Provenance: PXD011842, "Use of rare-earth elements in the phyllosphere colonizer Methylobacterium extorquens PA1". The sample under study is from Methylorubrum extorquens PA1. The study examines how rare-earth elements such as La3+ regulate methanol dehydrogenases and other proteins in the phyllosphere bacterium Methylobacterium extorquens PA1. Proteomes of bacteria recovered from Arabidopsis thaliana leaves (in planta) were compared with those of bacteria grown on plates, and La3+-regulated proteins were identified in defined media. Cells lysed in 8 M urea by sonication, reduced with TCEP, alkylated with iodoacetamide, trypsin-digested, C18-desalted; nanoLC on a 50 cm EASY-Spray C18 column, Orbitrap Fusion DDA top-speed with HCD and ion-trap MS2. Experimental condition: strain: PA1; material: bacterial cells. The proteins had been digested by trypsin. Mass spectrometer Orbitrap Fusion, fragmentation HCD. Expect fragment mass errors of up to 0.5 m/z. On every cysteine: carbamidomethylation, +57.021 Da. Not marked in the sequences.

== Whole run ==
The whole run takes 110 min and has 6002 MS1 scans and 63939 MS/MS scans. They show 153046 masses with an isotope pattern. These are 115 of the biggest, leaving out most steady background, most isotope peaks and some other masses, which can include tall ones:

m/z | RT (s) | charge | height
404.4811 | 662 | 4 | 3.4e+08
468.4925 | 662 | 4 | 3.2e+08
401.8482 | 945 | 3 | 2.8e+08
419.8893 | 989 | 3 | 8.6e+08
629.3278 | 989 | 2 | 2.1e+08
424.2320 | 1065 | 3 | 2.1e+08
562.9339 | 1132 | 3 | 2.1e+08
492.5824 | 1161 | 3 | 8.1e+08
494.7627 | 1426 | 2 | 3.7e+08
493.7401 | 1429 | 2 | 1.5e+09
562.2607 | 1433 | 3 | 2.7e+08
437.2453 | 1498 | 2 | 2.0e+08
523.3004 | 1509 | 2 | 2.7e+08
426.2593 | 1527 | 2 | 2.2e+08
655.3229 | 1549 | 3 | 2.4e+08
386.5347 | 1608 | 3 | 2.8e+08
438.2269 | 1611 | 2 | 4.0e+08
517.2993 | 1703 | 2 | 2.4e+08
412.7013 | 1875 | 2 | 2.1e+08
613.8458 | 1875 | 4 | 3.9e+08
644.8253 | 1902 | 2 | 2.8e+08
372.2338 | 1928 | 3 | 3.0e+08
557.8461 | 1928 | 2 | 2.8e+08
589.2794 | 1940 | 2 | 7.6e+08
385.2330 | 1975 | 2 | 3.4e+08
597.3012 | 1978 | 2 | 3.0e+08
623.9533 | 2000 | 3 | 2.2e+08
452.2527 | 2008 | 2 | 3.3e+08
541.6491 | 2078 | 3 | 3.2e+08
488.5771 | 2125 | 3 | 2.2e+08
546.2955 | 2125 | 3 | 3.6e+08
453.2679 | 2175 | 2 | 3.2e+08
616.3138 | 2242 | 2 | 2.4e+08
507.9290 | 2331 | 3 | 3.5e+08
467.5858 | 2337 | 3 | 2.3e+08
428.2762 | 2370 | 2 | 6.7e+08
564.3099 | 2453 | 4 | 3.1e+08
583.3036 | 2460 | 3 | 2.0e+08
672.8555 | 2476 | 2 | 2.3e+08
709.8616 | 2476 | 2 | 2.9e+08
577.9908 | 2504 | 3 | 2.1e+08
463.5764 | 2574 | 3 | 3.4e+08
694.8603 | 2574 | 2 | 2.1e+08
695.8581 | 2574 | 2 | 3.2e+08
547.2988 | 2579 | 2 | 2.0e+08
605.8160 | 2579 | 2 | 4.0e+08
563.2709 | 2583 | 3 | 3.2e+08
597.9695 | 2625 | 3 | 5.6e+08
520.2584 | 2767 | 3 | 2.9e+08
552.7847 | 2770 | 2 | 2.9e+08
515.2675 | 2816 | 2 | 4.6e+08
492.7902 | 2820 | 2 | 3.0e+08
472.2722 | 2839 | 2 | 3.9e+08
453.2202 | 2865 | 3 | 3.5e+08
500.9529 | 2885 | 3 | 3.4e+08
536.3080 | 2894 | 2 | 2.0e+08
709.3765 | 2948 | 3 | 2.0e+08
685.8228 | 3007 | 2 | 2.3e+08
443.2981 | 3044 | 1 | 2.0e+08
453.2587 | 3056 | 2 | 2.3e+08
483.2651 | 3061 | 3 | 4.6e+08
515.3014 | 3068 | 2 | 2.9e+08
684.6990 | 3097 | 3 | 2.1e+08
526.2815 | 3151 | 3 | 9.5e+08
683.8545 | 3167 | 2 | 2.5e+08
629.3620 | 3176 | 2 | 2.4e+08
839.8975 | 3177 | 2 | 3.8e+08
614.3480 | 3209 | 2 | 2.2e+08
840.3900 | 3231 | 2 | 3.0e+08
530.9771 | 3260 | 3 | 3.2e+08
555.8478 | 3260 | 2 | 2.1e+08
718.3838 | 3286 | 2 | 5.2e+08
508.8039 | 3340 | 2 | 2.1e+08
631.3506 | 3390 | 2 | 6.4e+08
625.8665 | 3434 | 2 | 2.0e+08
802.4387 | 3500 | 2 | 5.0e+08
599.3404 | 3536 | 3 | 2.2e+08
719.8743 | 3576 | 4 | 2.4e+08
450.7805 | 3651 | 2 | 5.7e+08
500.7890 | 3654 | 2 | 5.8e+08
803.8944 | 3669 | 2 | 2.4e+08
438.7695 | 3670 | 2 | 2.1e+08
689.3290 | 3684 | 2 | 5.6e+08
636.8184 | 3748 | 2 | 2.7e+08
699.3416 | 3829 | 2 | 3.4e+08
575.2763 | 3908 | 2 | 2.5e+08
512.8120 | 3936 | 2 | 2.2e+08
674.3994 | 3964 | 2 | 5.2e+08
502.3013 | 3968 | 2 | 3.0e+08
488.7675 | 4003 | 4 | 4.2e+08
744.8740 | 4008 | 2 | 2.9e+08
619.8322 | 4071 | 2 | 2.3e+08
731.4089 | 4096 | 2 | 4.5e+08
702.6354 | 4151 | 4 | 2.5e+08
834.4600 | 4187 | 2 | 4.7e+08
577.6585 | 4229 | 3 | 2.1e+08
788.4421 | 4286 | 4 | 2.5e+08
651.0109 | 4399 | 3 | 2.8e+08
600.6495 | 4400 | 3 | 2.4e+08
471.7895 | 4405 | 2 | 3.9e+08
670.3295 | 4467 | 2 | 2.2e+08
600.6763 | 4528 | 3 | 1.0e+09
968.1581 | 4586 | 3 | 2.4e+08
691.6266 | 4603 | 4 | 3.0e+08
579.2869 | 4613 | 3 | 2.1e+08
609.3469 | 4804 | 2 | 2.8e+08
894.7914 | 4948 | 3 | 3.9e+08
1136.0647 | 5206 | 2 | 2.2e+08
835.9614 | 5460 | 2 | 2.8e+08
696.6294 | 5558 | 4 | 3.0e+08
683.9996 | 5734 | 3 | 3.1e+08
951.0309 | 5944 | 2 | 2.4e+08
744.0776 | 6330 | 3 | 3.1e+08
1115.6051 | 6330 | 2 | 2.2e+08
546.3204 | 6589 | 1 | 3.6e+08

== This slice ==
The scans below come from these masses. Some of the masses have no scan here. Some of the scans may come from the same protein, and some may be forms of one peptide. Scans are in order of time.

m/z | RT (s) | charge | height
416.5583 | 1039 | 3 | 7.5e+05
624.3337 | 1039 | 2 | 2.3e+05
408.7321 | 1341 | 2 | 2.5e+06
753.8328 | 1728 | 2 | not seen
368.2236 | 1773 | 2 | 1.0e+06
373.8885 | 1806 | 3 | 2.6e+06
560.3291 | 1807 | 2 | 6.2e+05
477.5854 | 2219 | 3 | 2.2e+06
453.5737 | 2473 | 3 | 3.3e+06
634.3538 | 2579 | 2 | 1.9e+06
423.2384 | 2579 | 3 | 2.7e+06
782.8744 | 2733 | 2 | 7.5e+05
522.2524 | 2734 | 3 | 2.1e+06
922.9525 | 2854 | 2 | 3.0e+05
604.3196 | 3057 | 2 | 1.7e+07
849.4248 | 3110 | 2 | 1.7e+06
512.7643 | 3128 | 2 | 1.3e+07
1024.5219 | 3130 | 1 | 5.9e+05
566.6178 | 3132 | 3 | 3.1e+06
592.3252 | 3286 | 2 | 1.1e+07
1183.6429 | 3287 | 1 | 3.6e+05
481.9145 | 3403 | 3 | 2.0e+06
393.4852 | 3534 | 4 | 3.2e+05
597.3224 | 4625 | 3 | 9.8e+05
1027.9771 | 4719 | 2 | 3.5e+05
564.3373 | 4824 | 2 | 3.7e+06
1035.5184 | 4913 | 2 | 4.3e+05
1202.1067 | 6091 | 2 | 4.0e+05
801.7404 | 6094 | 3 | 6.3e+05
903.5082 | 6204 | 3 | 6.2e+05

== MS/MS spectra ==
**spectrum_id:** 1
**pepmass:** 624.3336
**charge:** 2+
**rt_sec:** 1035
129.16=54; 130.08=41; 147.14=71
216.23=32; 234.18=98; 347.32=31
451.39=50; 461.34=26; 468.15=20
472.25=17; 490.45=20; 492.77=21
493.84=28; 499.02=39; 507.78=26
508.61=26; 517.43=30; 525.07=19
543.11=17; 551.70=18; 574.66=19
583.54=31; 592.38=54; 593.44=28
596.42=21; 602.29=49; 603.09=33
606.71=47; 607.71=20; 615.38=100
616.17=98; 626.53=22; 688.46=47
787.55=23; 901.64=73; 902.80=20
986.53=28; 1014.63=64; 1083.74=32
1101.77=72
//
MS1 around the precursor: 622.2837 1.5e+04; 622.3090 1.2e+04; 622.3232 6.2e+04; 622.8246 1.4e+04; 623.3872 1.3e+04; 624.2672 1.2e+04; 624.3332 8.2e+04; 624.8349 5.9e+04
Marked peaks:
| m/z | ion |
|---|---|
| 147.14 | y1 +K |
| 234.18 | y2 +S |
| 347.32 | y3 +L |
| 461.34 | y4 +N |
| 688.46 | b6 |
| 787.55 | b7 +V |
| 901.64 | b8 +N |
| 451.39 | b8^2 |
| 1014.63 | b9 +L |
| 507.78 | b9^2 |
| 1101.77 | b10 +S |
| 129.16 | y1-H2O |
| 216.23 | y2-H2O |
| 615.38 | p-H2O^2 |
| 902.80 | b8 13C |
Match: TTERAEVNLSK
Probability: 0.99
Lower-ranked matches: -
Protein: Cation/acetate symporter ActP (KEC54_14490, A0AAX3W925, Methylorubrum extorquens)

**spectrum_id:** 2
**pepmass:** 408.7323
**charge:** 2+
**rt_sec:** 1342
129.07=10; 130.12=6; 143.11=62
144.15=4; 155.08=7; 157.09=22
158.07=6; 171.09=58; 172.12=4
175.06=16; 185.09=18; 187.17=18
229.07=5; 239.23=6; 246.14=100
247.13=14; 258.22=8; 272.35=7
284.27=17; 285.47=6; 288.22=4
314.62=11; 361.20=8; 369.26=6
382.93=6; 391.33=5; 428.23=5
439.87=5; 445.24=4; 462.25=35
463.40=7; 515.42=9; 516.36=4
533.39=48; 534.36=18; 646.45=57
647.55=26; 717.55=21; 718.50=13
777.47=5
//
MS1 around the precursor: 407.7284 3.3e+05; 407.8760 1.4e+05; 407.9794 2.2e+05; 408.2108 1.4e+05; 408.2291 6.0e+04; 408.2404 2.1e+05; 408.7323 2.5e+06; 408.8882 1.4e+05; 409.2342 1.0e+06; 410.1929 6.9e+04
Marked peaks:
| m/z | ion |
|---|---|
| 175.06 | y1 +R |
| 246.14 | y2 +A |
| 361.20 | y3 +D |
| 462.25 | y4 +T |
| 533.39 | y5 +A |
| 646.45 | y6 +L |
| 717.55 | y7 +A |
| 171.09 | b2 +VA |
| 284.27 | b3 +L |
| 157.09 | y1-H2O |
| 229.07 | y2-NH3 |
| 445.24 | y4-NH3 |
| 515.42 | y5-H2O |
| 143.11 | a2 |
| 428.23 | a5 |
| 463.40 | y4 13C |
| 534.36 | y5 13C |
| 647.55 | y6 13C |
Match: VALATDAR
Probability: 0.99
Lower-ranked matches: -
Protein: UDP-N-acetylglucosamine--N-acetylmuramyl-(pentapeptide) pyrophosphoryl-undecaprenol N-acetylglucosamine transferase (murG, A9VWV3, Methylorubrum extorquens)

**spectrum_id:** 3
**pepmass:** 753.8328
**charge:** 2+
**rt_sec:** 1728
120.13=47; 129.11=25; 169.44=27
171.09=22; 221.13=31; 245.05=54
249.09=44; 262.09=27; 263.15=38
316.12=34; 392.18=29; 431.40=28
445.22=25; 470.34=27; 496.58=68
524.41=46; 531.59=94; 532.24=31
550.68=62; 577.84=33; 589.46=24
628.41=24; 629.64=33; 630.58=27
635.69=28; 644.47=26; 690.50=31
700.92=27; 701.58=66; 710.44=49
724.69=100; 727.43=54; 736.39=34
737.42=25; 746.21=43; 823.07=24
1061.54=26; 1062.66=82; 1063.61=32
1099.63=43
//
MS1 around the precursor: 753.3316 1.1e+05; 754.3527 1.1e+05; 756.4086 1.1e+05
Marked peaks: none made
Match: unidentified

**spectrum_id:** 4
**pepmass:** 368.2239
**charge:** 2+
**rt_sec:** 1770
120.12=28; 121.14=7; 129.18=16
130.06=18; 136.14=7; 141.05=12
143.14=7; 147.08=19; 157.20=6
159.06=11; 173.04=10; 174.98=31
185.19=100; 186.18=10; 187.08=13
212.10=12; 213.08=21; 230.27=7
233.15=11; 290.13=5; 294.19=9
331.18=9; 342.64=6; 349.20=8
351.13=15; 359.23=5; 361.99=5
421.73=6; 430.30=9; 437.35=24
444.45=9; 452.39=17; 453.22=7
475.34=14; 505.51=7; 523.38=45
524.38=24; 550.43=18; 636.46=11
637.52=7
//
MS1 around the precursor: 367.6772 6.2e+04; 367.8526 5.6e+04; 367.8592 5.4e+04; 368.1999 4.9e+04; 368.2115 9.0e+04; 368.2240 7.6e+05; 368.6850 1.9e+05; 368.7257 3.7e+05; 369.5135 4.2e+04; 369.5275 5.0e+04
Marked peaks:
| m/z | ion |
|---|---|
| 147.08 | y1 +K |
| 294.19 | y2 +F |
| 351.13 | y3 +G |
| 452.39 | y4 +T |
| 523.38 | y5 +A |
| 636.46 | y6 +I |
| 213.08 | b2 +VI |
| 129.18 | y1-H2O |
| 130.06 | y1-NH3 |
| 185.19 | a2 |
| 359.23 | p-H2O^2 |
| 120.12 | F immonium |
| 453.22 | y4 13C |
Match: VIATGFK
Probability: 0.98
Lower-ranked matches: -
Protein: UDP-N-acetylglucosamine--N-acetylmuramyl-(pentapeptide) pyrophosphoryl-undecaprenol N-acetylglucosamine transferase (murG, A9VWV3, Methylorubrum extorquens)

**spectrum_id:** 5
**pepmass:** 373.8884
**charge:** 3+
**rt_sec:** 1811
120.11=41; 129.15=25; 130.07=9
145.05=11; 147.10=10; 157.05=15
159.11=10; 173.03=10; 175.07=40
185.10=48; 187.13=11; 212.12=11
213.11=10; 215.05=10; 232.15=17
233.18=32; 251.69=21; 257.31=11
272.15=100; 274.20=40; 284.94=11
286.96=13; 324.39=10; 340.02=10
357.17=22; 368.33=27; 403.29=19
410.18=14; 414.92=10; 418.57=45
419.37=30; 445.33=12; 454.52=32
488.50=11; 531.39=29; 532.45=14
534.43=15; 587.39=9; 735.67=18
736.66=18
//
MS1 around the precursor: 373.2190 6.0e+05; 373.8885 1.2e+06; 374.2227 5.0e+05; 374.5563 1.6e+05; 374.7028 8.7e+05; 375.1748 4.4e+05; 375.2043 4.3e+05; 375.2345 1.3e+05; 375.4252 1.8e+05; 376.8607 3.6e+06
Marked peaks:
| m/z | ion |
|---|---|
| 175.07 | y1 +R |
| 274.20 | y2 +V |
| 403.29 | y3 +E |
| 531.39 | y4 +K |
| 340.02 | y5^2 +F |
| 418.57 | y7^2 +TG |
| 454.52 | y8^2 +A |
| 414.92 | b8-H2O^2 |
| 185.10 | a2 |
| 120.11 | F immonium |
| 532.45 | y4 13C |
Match: VIATGFKEVR
Probability: 0.99
Lower-ranked matches: -
Protein: UDP-N-acetylglucosamine--N-acetylmuramyl-(pentapeptide) pyrophosphoryl-undecaprenol N-acetylglucosamine transferase (murG, A9VWV3, Methylorubrum extorquens)

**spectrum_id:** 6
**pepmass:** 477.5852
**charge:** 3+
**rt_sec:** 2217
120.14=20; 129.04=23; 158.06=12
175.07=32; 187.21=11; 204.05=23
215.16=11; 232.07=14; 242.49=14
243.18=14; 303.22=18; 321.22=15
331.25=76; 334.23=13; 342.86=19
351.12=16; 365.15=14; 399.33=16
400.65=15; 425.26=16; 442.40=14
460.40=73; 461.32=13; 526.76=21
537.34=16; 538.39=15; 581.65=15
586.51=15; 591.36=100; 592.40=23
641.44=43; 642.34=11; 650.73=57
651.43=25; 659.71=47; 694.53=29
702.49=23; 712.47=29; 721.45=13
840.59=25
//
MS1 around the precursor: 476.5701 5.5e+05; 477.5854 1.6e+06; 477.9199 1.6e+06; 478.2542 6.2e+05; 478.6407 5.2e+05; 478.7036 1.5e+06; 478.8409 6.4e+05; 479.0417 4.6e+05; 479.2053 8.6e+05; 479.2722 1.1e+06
Marked peaks:
| m/z | ion |
|---|---|
| 175.07 | y1 +R |
| 331.25 | y3 +GV |
| 591.36 | y5 +ME |
| 659.71 | y11^2 |
| 243.18 | b2 +IE |
| 399.33 | b3 +R |
| 641.44 | b5 +IE |
| 321.22 | b5^2 |
| 712.47 | b6 +A |
| 840.59 | b7 +Q |
| 215.16 | a2 |
| 460.40 | y4 or y8^2 |
| 592.40 | y5 13C |
| 642.34 | b5 13C |
Match: IERIEAQMEGVR
Probability: 0.99
Lower-ranked matches: -
Protein: a variant or close relative of 2-dehydropantoate 2-reductase (panE, A0AAX3W9E3, Methylorubrum extorquens)

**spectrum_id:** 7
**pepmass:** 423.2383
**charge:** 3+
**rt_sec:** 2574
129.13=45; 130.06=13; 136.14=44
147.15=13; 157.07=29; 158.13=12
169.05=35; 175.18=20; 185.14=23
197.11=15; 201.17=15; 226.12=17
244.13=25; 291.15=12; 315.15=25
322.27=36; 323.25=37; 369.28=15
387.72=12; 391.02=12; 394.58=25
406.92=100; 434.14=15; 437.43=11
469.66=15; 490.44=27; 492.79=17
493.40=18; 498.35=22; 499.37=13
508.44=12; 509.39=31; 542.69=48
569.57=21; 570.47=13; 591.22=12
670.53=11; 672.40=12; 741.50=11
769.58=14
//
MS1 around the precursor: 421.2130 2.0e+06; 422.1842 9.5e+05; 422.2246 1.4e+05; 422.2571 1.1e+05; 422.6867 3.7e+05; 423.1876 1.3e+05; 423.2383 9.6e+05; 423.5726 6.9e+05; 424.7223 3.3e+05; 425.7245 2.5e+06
Marked peaks:
| m/z | ion |
|---|---|
| 147.15 | y1 +K |
| 244.13 | y2 +P |
| 315.15 | y3 +A |
| 406.92 | y7^2 |
| 492.79 | y9^2 +GD |
| 542.69 | y10^2 +V |
| 591.22 | y11^2 +P |
| 394.58 | y11^3 |
| 185.14 | b2 +SP |
| 129.13 | y1-H2O |
| 226.12 | y2-H2O |
| 157.07 | a2 |
| 323.25 | b4-H2O or y9-H2O^3 |
Match: SPVGDIRIDAPK
Probability: 0.99
Lower-ranked matches: -
Protein: 2-dehydropantoate 2-reductase (panE, A0AAX3W9E3, Methylorubrum extorquens)

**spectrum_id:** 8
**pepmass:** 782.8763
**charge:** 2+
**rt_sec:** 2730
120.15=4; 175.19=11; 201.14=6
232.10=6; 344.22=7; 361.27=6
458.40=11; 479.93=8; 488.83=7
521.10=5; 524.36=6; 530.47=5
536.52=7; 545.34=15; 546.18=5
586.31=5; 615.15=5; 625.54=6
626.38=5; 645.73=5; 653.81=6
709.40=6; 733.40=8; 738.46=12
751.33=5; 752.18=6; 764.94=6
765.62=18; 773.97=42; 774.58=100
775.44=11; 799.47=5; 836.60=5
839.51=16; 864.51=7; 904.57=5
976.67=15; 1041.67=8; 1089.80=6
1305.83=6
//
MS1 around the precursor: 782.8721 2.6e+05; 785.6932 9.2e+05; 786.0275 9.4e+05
Marked peaks:
| m/z | ion |
|---|---|
| 175.19 | y1 +R |
| 524.36 | y4 +YGE |
| 625.54 | y5 +T |
| 738.46 | y6 +L |
| 839.51 | y7 +T |
| 976.67 | y8 +H |
| 488.83 | y8^2 |
| 1089.80 | y9 +L |
| 545.34 | y9^2 |
| 1305.83 | y11 +TD |
| 1041.67 | b9 |
| 479.93 | y8-H2O^2 |
| 536.52 | y9-H2O^2 |
| 458.40 | b4-H2O |
| 709.40 | b6-NH3 |
| 232.10 | a2 |
| 799.47 | a7 |
| 773.97 | p-H2O^2 |
Match: QMTDLHTLTYGER
Probability: 0.99
Lower-ranked matches: -
Protein: 2-dehydropantoate 2-reductase (panE, A0AAX3W9E3, Methylorubrum extorquens)

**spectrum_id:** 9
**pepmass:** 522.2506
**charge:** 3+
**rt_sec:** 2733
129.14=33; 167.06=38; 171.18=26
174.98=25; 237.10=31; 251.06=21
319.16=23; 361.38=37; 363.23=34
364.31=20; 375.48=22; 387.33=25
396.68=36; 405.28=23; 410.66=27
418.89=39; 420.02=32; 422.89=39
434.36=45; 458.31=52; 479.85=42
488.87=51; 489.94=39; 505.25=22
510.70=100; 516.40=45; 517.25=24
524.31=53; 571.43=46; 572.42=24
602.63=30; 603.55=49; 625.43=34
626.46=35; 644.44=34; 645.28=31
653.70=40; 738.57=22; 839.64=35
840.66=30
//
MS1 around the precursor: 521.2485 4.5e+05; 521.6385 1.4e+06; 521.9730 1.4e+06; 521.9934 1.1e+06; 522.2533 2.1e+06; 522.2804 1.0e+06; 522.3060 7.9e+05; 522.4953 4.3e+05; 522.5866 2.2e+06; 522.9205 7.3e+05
Same neutral mass as scan 8, in a different charge state and at about the same time. Shared peaks include scan 8's y4, y5, y6, y7 and y8^2.
Marked peaks:
| m/z | ion |
|---|---|
| 524.31 | y4 |
| 625.43 | y5 +T |
| 738.57 | y6 +L |
| 839.64 | y7 +T |
| 488.87 | y8^2 +H |
| 653.70 | y11^2 +TDL |
| 405.28 | b7-H2O^2 |
| 361.38 | y3 or b3 |
| 479.85 | y12^3 or y8-H2O^2 |
| 516.40 | p-H2O^3 |
Match: QMTDLHTLTYGER
Probability: 0.99
Lower-ranked matches: -
Protein: 2-dehydropantoate 2-reductase (panE, A0AAX3W9E3, Methylorubrum extorquens)

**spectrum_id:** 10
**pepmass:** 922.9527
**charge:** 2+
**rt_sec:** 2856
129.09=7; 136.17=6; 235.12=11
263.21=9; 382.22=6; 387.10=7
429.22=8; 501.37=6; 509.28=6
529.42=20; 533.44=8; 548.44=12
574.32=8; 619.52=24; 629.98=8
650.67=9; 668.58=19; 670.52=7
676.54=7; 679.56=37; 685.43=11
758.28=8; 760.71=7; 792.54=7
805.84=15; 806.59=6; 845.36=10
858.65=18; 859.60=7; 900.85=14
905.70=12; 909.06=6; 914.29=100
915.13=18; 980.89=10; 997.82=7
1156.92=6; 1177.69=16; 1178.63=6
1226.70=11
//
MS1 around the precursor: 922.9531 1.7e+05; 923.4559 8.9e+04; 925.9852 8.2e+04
Marked peaks: none made
Match: unassigned

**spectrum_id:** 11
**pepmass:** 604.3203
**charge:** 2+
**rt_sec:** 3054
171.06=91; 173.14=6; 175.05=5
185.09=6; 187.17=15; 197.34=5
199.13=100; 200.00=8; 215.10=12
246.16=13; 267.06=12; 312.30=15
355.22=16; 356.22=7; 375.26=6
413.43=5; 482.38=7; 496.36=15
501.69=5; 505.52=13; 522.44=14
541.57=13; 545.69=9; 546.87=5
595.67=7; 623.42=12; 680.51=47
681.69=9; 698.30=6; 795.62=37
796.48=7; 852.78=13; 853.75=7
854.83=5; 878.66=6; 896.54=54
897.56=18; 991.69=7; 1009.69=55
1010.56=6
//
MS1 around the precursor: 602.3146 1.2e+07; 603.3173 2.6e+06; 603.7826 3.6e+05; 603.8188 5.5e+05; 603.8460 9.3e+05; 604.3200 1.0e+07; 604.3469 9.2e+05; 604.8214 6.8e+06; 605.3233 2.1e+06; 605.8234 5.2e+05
Marked peaks:
| m/z | ion |
|---|---|
| 175.05 | y1 +R |
| 246.16 | y2 +A |
| 375.26 | y3 +E |
| 522.44 | y4 +F |
| 623.42 | y5 +T |
| 680.51 | y6 +G |
| 795.62 | y7 +D |
| 896.54 | y8 +T |
| 1009.69 | y9 +L |
| 505.52 | y9^2 |
| 199.13 | b2 +VV |
| 312.30 | b3 +L |
| 413.43 | b4 +T |
| 878.66 | y8-H2O |
| 991.69 | y9-H2O |
| 496.36 | y9-H2O^2 |
| 171.06 | a2 |
| 595.67 | p-H2O^2 |
| 681.69 | y6 13C |
| 796.48 | y7 13C |
| 897.56 | y8 13C |
| 1010.56 | y9 13C |
Match: VVLTDGTFEAR
Probability: 0.99
Lower-ranked matches: -
Protein: NifU family protein (BK022_10480, A0A1S1P615, Methylorubrum extorquens)

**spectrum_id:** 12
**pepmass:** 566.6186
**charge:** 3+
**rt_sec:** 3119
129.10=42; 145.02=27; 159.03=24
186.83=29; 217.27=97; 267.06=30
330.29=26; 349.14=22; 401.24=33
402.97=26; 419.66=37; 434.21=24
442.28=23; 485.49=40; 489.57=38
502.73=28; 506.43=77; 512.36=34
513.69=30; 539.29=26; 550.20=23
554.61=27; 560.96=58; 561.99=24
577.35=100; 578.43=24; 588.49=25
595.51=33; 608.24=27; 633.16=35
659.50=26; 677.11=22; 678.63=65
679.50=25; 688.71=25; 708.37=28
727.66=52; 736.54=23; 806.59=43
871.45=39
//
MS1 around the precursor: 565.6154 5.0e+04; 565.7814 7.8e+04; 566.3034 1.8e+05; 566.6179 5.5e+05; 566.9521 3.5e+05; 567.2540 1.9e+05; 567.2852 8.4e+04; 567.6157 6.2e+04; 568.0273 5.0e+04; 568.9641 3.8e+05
Marked peaks:
| m/z | ion |
|---|---|
| 145.02 | y2^2 +LR |
| 419.66 | y3 +M |
| 506.43 | y4 +S |
| 678.63 | y6 +TA |
| 577.35 | y5 or y11^2 |
| 560.96 | p-H2O^3 |
| 679.50 | y6 13C |
Match: KMLTAEGSAMTASMLR
Probability: 0.90
Lower-ranked matches: -
Protein: 2-dehydropantoate 2-reductase (panE, A0AAX3W9E3, Methylorubrum extorquens)

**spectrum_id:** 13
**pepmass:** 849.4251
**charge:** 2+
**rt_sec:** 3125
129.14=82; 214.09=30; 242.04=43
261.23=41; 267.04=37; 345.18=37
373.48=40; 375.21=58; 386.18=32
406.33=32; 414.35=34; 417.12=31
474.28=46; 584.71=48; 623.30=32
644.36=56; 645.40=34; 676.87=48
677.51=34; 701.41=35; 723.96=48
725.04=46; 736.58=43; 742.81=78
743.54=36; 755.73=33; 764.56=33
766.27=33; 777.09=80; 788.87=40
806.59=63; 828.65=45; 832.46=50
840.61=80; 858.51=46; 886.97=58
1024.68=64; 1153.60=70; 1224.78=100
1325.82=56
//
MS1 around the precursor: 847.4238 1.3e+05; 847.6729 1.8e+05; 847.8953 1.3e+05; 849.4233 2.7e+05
Marked peaks:
| m/z | ion |
|---|---|
| 1024.68 | y10 |
| 1153.60 | y11 +E |
| 1224.78 | y12 +A |
| 1325.82 | y13 +T |
| 373.48 | b3 +KML |
| 474.28 | b4 +T |
| 840.61 | p-H2O^2 |
Match: KMLTAEGSAMTASMLR
Probability: 0.90
Lower-ranked matches: -
Protein: 2-dehydropantoate 2-reductase (panE, A0AAX3W9E3, Methylorubrum extorquens)

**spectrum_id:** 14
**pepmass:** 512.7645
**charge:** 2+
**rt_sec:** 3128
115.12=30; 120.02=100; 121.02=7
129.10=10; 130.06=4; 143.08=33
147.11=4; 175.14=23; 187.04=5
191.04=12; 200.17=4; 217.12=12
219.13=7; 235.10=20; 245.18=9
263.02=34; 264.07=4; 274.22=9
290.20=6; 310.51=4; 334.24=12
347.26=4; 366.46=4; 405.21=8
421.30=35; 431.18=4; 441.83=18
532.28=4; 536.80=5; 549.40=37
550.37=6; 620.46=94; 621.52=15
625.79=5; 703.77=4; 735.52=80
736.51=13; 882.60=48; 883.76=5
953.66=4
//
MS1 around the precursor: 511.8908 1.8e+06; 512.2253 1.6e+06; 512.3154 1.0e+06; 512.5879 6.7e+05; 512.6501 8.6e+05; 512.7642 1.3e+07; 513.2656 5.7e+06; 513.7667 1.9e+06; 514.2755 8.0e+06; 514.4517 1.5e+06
Marked peaks:
| m/z | ion |
|---|---|
| 175.14 | y1 +R |
| 274.22 | y2 +V |
| 421.30 | y3 +F |
| 549.40 | y4 +Q |
| 620.46 | y5 +A |
| 735.52 | y6 +D |
| 882.60 | y7 +F |
| 441.83 | y7^2 |
| 953.66 | y8 +A |
| 143.08 | b2 +AA |
| 290.20 | b3 +F |
| 405.21 | b4 +D |
| 532.28 | y4-NH3 |
| 115.12 | a2 |
| 120.02 | F immonium |
| 550.37 | y4 13C |
| 621.52 | y5 13C |
| 736.51 | y6 13C |
| 883.76 | y7 13C |
Match: AAFDAQFVR
Probability: 0.99
Lower-ranked matches: -
Protein: Cation/acetate symporter ActP (KEC54_14490, A0AAX3W925, Methylorubrum extorquens)

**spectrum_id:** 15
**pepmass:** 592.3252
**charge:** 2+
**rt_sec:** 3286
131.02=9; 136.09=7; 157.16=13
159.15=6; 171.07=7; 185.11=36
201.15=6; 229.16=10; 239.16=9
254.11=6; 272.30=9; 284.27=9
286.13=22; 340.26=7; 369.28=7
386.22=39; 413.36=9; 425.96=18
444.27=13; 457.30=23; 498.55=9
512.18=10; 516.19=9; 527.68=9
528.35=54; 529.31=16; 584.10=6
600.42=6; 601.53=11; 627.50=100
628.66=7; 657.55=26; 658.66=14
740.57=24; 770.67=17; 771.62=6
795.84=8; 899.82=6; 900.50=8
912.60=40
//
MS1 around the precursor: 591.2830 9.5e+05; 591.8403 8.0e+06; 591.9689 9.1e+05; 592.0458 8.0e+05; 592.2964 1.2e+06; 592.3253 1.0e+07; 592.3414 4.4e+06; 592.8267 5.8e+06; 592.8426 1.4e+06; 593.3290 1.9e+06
Marked peaks:
| m/z | ion |
|---|---|
| 386.22 | y4 |
| 457.30 | y5 +A |
| 528.35 | y6 +A |
| 627.50 | y7 +V |
| 740.57 | y8 +I |
| 912.60 | y10 +GD |
| 159.15 | b2 +SA |
| 272.30 | b3 +L |
| 444.27 | b5 +GD |
| 157.16 | y1-H2O |
| 369.28 | y4-NH3 |
| 254.11 | b3-H2O |
| 131.02 | a2 |
| 529.31 | y6 13C |
| 628.66 | y7 13C |
Match: SALGDIVAAPGGR
Probability: 0.99
Lower-ranked matches: -
Protein: 2-dehydropantoate 2-reductase (panE, A0AAX3W9E3, Methylorubrum extorquens)

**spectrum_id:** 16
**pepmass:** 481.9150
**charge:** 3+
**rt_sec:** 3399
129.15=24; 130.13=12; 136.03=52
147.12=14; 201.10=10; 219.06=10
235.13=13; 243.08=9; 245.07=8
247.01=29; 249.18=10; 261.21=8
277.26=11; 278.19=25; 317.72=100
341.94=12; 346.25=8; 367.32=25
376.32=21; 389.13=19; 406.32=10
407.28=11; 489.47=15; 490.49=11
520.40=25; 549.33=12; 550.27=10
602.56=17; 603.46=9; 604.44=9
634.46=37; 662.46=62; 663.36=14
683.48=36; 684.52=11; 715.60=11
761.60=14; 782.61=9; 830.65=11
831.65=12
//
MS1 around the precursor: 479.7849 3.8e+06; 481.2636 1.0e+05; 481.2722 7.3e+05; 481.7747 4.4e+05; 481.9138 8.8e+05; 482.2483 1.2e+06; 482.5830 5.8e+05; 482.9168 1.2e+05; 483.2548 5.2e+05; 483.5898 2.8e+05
Marked peaks:
| m/z | ion |
|---|---|
| 147.12 | y1 +K |
| 278.19 | y2 +M |
| 407.28 | y3 +E |
| 520.40 | y4 +L |
| 683.48 | y5 +Y |
| 782.61 | y6 +V |
| 549.33 | b5 |
| 662.46 | b6 +I |
| 761.60 | b7 +V |
| 129.15 | y1-H2O |
| 136.03 | Y immonium |
| 663.36 | b6 13C |
| 684.52 | y5 13C |
Match: GYRDGIVYLEMK
Probability: 0.99
Lower-ranked matches: -
Protein: NifU family protein (BK022_10480, A0A1S1P615, Methylorubrum extorquens)

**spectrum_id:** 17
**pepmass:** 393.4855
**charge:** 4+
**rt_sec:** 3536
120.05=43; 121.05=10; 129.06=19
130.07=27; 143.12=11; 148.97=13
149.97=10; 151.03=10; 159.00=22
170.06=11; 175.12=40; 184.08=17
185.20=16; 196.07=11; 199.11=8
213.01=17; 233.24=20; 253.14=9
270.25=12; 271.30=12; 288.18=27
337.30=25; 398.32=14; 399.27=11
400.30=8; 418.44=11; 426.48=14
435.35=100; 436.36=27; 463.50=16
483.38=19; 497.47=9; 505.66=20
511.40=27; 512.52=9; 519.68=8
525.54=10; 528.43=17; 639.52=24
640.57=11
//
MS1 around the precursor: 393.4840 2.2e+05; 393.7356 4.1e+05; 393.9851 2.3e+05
Marked peaks:
| m/z | ion |
|---|---|
| 175.12 | y1 +R |
| 288.18 | y2 +L |
| 435.35 | y3 +F |
| 418.44 | y6^2 +DWV |
| 270.25 | b2 +IR |
| 398.32 | b3 +Q |
| 511.40 | b4 +I |
| 639.52 | b5 +K |
| 426.48 | b7^2 +PD |
| 483.38 | a4 |
| 120.05 | F immonium |
| 159.00 | W immonium |
| 436.36 | y3 13C |
| 512.52 | b4 13C |
| 640.57 | b5 13C |
Match: IRQIKPDWVFLR
Probability: 0.99
Lower-ranked matches: -
Protein: ABC transporter permease (BK022_09145, A0A1S1P1R1, Methylorubrum extorquens)

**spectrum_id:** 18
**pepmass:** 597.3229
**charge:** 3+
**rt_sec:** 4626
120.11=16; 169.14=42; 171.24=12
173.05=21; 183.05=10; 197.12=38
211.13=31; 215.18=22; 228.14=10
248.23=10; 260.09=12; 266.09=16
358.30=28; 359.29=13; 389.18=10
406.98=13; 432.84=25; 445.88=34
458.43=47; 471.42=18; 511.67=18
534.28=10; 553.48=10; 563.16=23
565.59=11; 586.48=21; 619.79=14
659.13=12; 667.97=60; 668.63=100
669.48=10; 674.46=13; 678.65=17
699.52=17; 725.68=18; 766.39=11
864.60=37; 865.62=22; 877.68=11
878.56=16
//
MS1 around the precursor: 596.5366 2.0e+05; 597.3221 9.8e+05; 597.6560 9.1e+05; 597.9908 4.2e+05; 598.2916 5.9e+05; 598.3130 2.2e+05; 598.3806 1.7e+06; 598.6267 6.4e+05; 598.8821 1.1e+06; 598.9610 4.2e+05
Marked peaks:
| m/z | ion |
|---|---|
| 248.23 | y2 +TK |
| 458.43 | y4 +PI |
| 864.60 | y8 |
| 432.84 | y8^2 |
| 563.16 | y10^2 +FL |
| 619.79 | y11^2 +L |
| 667.97 | y12^2 +P |
| 445.88 | y12^3 |
| 766.39 | y14^2 +PV |
| 173.05 | b2 +DG |
| 260.09 | b3 +S |
| 553.48 | b6 +PVP |
| 120.11 | F immonium |
| 865.62 | y8 13C |
Match: DGSPVPLFLPHGDPITK
Probability: 0.99
Lower-ranked matches: -
Protein: ABC transporter permease (BK022_09145, A0A1S1P1R1, Methylorubrum extorquens)

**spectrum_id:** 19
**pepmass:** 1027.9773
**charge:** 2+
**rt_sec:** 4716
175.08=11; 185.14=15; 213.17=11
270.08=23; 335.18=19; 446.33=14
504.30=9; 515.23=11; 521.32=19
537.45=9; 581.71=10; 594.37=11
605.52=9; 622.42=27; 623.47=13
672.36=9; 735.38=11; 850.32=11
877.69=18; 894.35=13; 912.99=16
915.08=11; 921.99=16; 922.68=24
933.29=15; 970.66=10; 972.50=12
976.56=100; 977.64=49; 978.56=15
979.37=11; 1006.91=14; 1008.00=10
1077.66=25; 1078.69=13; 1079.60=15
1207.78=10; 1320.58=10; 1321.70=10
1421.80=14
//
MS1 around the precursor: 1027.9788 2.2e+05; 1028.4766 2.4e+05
Marked peaks:
| m/z | ion |
|---|---|
| 175.08 | y1 +R |
| 335.18 | y2 +C |
| 521.32 | y3 +W |
| 622.42 | y4 +T |
| 976.56 | y8 |
| 1077.66 | y9 +T |
| 1421.80 | y12 +TNE |
| 921.99 | y16^2 |
| 213.17 | b2 +VL |
| 1079.60 | b10 |
| 504.30 | y3-NH3 |
| 912.99 | y16-H2O^2 |
| 185.14 | a2 |
| 446.33 | a5 |
| 735.38 | y5 or b7 |
| 1320.58 | b13 or y11 |
| 623.47 | y4 13C |
| 977.64 | y8 13C |
| 1078.69 | y9 13C |
Match: VLGFGCTNETPSGLTWCR
Probability: 0.99
Lower-ranked matches: -
Protein: SH3 domain-containing protein (KEC54_26075, A0AAX3WE22, Methylorubrum extorquens)

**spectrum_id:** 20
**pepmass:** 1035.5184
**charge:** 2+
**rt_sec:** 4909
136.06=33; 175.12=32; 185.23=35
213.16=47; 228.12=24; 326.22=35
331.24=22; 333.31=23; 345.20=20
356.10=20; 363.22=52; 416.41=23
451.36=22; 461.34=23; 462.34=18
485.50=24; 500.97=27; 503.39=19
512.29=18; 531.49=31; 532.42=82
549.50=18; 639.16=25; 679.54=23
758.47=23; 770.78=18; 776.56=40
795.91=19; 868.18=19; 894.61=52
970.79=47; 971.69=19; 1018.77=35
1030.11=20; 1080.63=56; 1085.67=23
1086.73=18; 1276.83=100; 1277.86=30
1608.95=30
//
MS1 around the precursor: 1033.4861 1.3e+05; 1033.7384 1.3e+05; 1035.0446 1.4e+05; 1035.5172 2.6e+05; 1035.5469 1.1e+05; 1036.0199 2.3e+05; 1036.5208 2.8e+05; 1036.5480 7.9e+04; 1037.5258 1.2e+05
Marked peaks:
| m/z | ion |
|---|---|
| 175.12 | y1 +R |
| 451.36 | y3 +YL |
| 679.54 | y5 +ID |
| 894.61 | y8 +GGT |
| 1080.63 | y9 +W |
| 1276.83 | y11 +PV |
| 639.16 | y11^2 |
| 1608.95 | y15 |
| 228.12 | b3 +VGA |
| 549.50 | b6 +YAS |
| 795.91 | y15-H2O^2 |
| 531.49 | b6-H2O |
| 776.56 | b9-H2O |
| 363.22 | a4 |
| 136.06 | Y immonium |
| 1277.86 | y11 13C |
Match: VGAYASSGTPVWGGTIDYLR
Probability: 0.90
Lower-ranked matches: -
Protein: ABC transporter permease (BK022_09145, A0A1S1P1R1, Methylorubrum extorquens)

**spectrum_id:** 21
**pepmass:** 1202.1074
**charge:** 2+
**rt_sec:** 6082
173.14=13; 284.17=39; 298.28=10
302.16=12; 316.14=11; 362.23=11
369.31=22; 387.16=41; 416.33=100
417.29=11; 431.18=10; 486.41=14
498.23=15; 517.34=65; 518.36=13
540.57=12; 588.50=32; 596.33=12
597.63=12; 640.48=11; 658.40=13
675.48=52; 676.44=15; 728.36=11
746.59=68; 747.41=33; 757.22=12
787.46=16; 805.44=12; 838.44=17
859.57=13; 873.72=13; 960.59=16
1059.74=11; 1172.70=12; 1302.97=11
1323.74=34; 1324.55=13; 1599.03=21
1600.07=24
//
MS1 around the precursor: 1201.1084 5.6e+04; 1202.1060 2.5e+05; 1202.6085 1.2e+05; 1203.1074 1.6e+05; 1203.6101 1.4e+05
Marked peaks:
| m/z | ion |
|---|---|
| 416.33 | y4 |
| 517.34 | y5 +T |
| 588.50 | y6 +A |
| 675.48 | y7 +S |
| 746.59 | y8 +A |
| 859.57 | y9 +I |
| 960.59 | y10 +T |
| 1059.74 | y11 +V |
| 1172.70 | y12 +I |
| 1599.03 | y16 |
| 873.72 | y17^2 +F |
| 302.16 | b3 +VDS |
| 486.41 | b5 +IA |
| 658.40 | b7 +GD |
| 805.44 | b8 +F |
| 284.17 | b3-H2O |
| 640.48 | b7-H2O |
| 787.46 | b8-H2O |
| 417.29 | y4 13C |
| 518.36 | y5 13C |
| 676.44 | y7 13C |
| 747.41 | y8 13C |
| 1600.07 | y16 13C |
Match: VDSIAGDFPAEEIVTIASATPSGR
Probability: 0.99
Lower-ranked matches: -
Protein: UDP-N-acetylglucosamine--N-acetylmuramyl-(pentapeptide) pyrophosphoryl-undecaprenol N-acetylglucosamine transferase (murG, A9VWV3, Methylorubrum extorquens)

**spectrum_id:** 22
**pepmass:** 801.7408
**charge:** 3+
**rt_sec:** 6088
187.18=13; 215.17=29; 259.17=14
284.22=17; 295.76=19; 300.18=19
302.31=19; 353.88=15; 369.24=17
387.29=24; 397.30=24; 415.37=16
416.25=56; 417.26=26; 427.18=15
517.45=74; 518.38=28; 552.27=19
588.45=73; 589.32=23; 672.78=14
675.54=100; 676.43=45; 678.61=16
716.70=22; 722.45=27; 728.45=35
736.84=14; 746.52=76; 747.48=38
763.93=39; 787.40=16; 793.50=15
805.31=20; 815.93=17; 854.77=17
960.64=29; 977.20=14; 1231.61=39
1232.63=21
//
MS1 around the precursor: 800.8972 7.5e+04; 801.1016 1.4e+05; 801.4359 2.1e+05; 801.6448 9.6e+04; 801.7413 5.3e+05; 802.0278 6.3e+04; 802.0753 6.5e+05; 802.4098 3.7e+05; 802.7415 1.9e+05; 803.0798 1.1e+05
The same neutral mass as scan 21, in a different charge state and at about the same time. Shared peaks include scan 21's b8, y4, y5, y6, y7, y8 and y10.
Marked peaks:
| m/z | ion |
|---|---|
| 416.25 | y4 |
| 517.45 | y5 +T |
| 259.17 | y5^2 |
| 588.45 | y6 +A |
| 675.54 | y7 +S |
| 746.52 | y8 +A |
| 960.64 | y10 +TI |
| 215.17 | b2 +VD |
| 415.37 | b4 +SI |
| 805.31 | b8 |
| 1231.61 | b12 |
| 672.78 | b13^2 +I |
| 722.45 | b14^2 +V |
| 728.45 | y8-H2O |
| 284.22 | b3-H2O |
| 397.30 | b4-H2O |
| 787.40 | b8-H2O |
| 763.93 | b15-H2O^2 |
| 187.18 | a2 |
| 387.29 | a4 |
| 302.31 | b3 or y3-NH3 |
| 518.38 | y5 13C |
| 589.32 | y6 13C |
| 676.43 | y7 13C |
| 747.48 | y8 13C |
| 1232.63 | b12 13C |
Match: VDSIAGDFPAEEIVTIASATPSGR
Probability: 0.90
Lower-ranked matches: -
Protein: UDP-N-acetylglucosamine--N-acetylmuramyl-(pentapeptide) pyrophosphoryl-undecaprenol N-acetylglucosamine transferase (murG, A9VWV3, Methylorubrum extorquens)

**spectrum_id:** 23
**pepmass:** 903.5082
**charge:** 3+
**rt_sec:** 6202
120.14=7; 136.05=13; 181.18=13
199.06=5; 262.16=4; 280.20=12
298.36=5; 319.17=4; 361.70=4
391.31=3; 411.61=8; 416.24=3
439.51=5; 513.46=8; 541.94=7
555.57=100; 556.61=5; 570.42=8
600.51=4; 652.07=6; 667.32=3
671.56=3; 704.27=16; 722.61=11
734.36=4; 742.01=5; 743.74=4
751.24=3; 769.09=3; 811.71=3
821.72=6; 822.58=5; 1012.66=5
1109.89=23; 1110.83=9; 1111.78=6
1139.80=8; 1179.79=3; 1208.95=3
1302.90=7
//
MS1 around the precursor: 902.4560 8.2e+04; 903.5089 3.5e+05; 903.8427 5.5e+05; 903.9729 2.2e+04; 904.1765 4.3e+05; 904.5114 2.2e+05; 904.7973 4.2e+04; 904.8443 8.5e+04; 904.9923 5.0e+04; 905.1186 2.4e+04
Marked peaks:
| m/z | ion |
|---|---|
| 600.51 | y5 |
| 671.56 | y6 +A |
| 1012.66 | y9 +PML |
| 1109.89 | y10 +P |
| 555.57 | y10^2 |
| 1208.95 | y11 +V |
| 704.27 | y13^2 +PT |
| 722.61 | b7 |
| 821.72 | b8 +V |
| 411.61 | b8^2 |
| 513.46 | b10^2 +GF |
| 541.94 | b11^2 +G |
| 1139.80 | b12 +G |
| 570.42 | b12^2 |
| 1302.90 | b13 +Y |
| 652.07 | b13^2 |
| 751.24 | b15^2 +PT |
| 120.14 | F immonium |
| 1110.83 | y10 13C |
Match: RLNPAAVVGFGGYPTVPPMLAAQLLR
Probability: 0.99
Lower-ranked matches: -
Protein: UDP-N-acetylglucosamine--N-acetylmuramyl-(pentapeptide) pyrophosphoryl-undecaprenol N-acetylglucosamine transferase (murG, A9VWV3, Methylorubrum extorquens)

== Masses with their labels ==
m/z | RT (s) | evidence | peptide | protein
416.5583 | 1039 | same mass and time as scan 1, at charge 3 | TTERAEVNLSK | Cation/acetate symporter ActP (A0AAX3W925)
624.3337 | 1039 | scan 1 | TTERAEVNLSK | Cation/acetate symporter ActP (A0AAX3W925)
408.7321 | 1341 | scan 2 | VALATDAR | murG
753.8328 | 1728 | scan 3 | unknown | -
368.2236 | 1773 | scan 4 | VIATGFK | murG
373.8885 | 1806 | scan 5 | VIATGFKEVR | murG
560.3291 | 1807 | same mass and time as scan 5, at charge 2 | VIATGFKEVR | murG
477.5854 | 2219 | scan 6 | IERIEAQMEGVR | a variant or close relative of panE
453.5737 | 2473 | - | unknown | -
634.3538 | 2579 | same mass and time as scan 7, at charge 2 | SPVGDIRIDAPK | panE
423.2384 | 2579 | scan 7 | SPVGDIRIDAPK | panE
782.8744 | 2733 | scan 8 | QMTDLHTLTYGER | panE
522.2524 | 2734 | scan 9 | QMTDLHTLTYGER | panE
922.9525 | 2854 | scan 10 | unknown | -
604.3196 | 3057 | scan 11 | VVLTDGTFEAR | NifU family protein (A0A1S1P615)
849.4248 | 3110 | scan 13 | KMLTAEGSAMTASMLR | panE
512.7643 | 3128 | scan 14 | AAFDAQFVR | Cation/acetate symporter ActP (A0AAX3W925)
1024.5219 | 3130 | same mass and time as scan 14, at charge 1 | AAFDAQFVR | Cation/acetate symporter ActP (A0AAX3W925)
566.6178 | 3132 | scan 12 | KMLTAEGSAMTASMLR | panE
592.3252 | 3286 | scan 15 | SALGDIVAAPGGR | panE
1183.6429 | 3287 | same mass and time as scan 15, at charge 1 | SALGDIVAAPGGR | panE
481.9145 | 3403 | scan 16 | GYRDGIVYLEMK | NifU family protein (A0A1S1P615)
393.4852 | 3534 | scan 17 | IRQIKPDWVFLR | ABC transporter permease (A0A1S1P1R1)
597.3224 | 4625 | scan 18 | DGSPVPLFLPHGDPITK | ABC transporter permease (A0A1S1P1R1)
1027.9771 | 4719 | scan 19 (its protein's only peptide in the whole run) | VLGFGCTNETPSGLTWCR | SH3 domain-containing protein (A0AAX3WE22) (rests on one peptide)
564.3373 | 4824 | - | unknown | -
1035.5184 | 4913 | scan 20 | VGAYASSGTPVWGGTIDYLR | ABC transporter permease (A0A1S1P1R1)
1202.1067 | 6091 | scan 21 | VDSIAGDFPAEEIVTIASATPSGR | murG
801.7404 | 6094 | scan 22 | VDSIAGDFPAEEIVTIASATPSGR | murG
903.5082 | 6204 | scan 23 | RLNPAAVVGFGGYPTVPPMLAAQLLR | murG

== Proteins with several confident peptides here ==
- Scans 1 and 14: 2 peptides of Cation/acetate symporter ActP (KEC54_14490, A0AAX3W925, Methylorubrum extorquens). These scans cover residues 408-418 and 540-548 of its 561 residues.
- Scans 2, 4, 5, 21, 22 and 23: 5 peptides of UDP-N-acetylglucosamine--N-acetylmuramyl-(pentapeptide) pyrophosphoryl-undecaprenol N-acetylglucosamine transferase (murG, A9VWV3, Methylorubrum extorquens). These scans cover residues 36-67, 92-117 and 142-151 of its 369 residues.
- Scans 6, 7, 8, 9, 12, 13 and 15: 5 peptides of 2-dehydropantoate 2-reductase (panE, A0AAX3W9E3, Methylorubrum extorquens) or of its close relatives.
- Scans 11 and 16: 2 peptides of NifU family protein (BK022_10480, A0A1S1P615, Methylorubrum extorquens). These scans cover residues 21-31 and 143-154 of its 188 residues.
- Scans 17, 18 and 20: 3 peptides of ABC transporter permease (BK022_09145, A0A1S1P1R1, Methylorubrum extorquens). These scans cover residues 48-67, 107-123 and 235-246 of its 457 residues.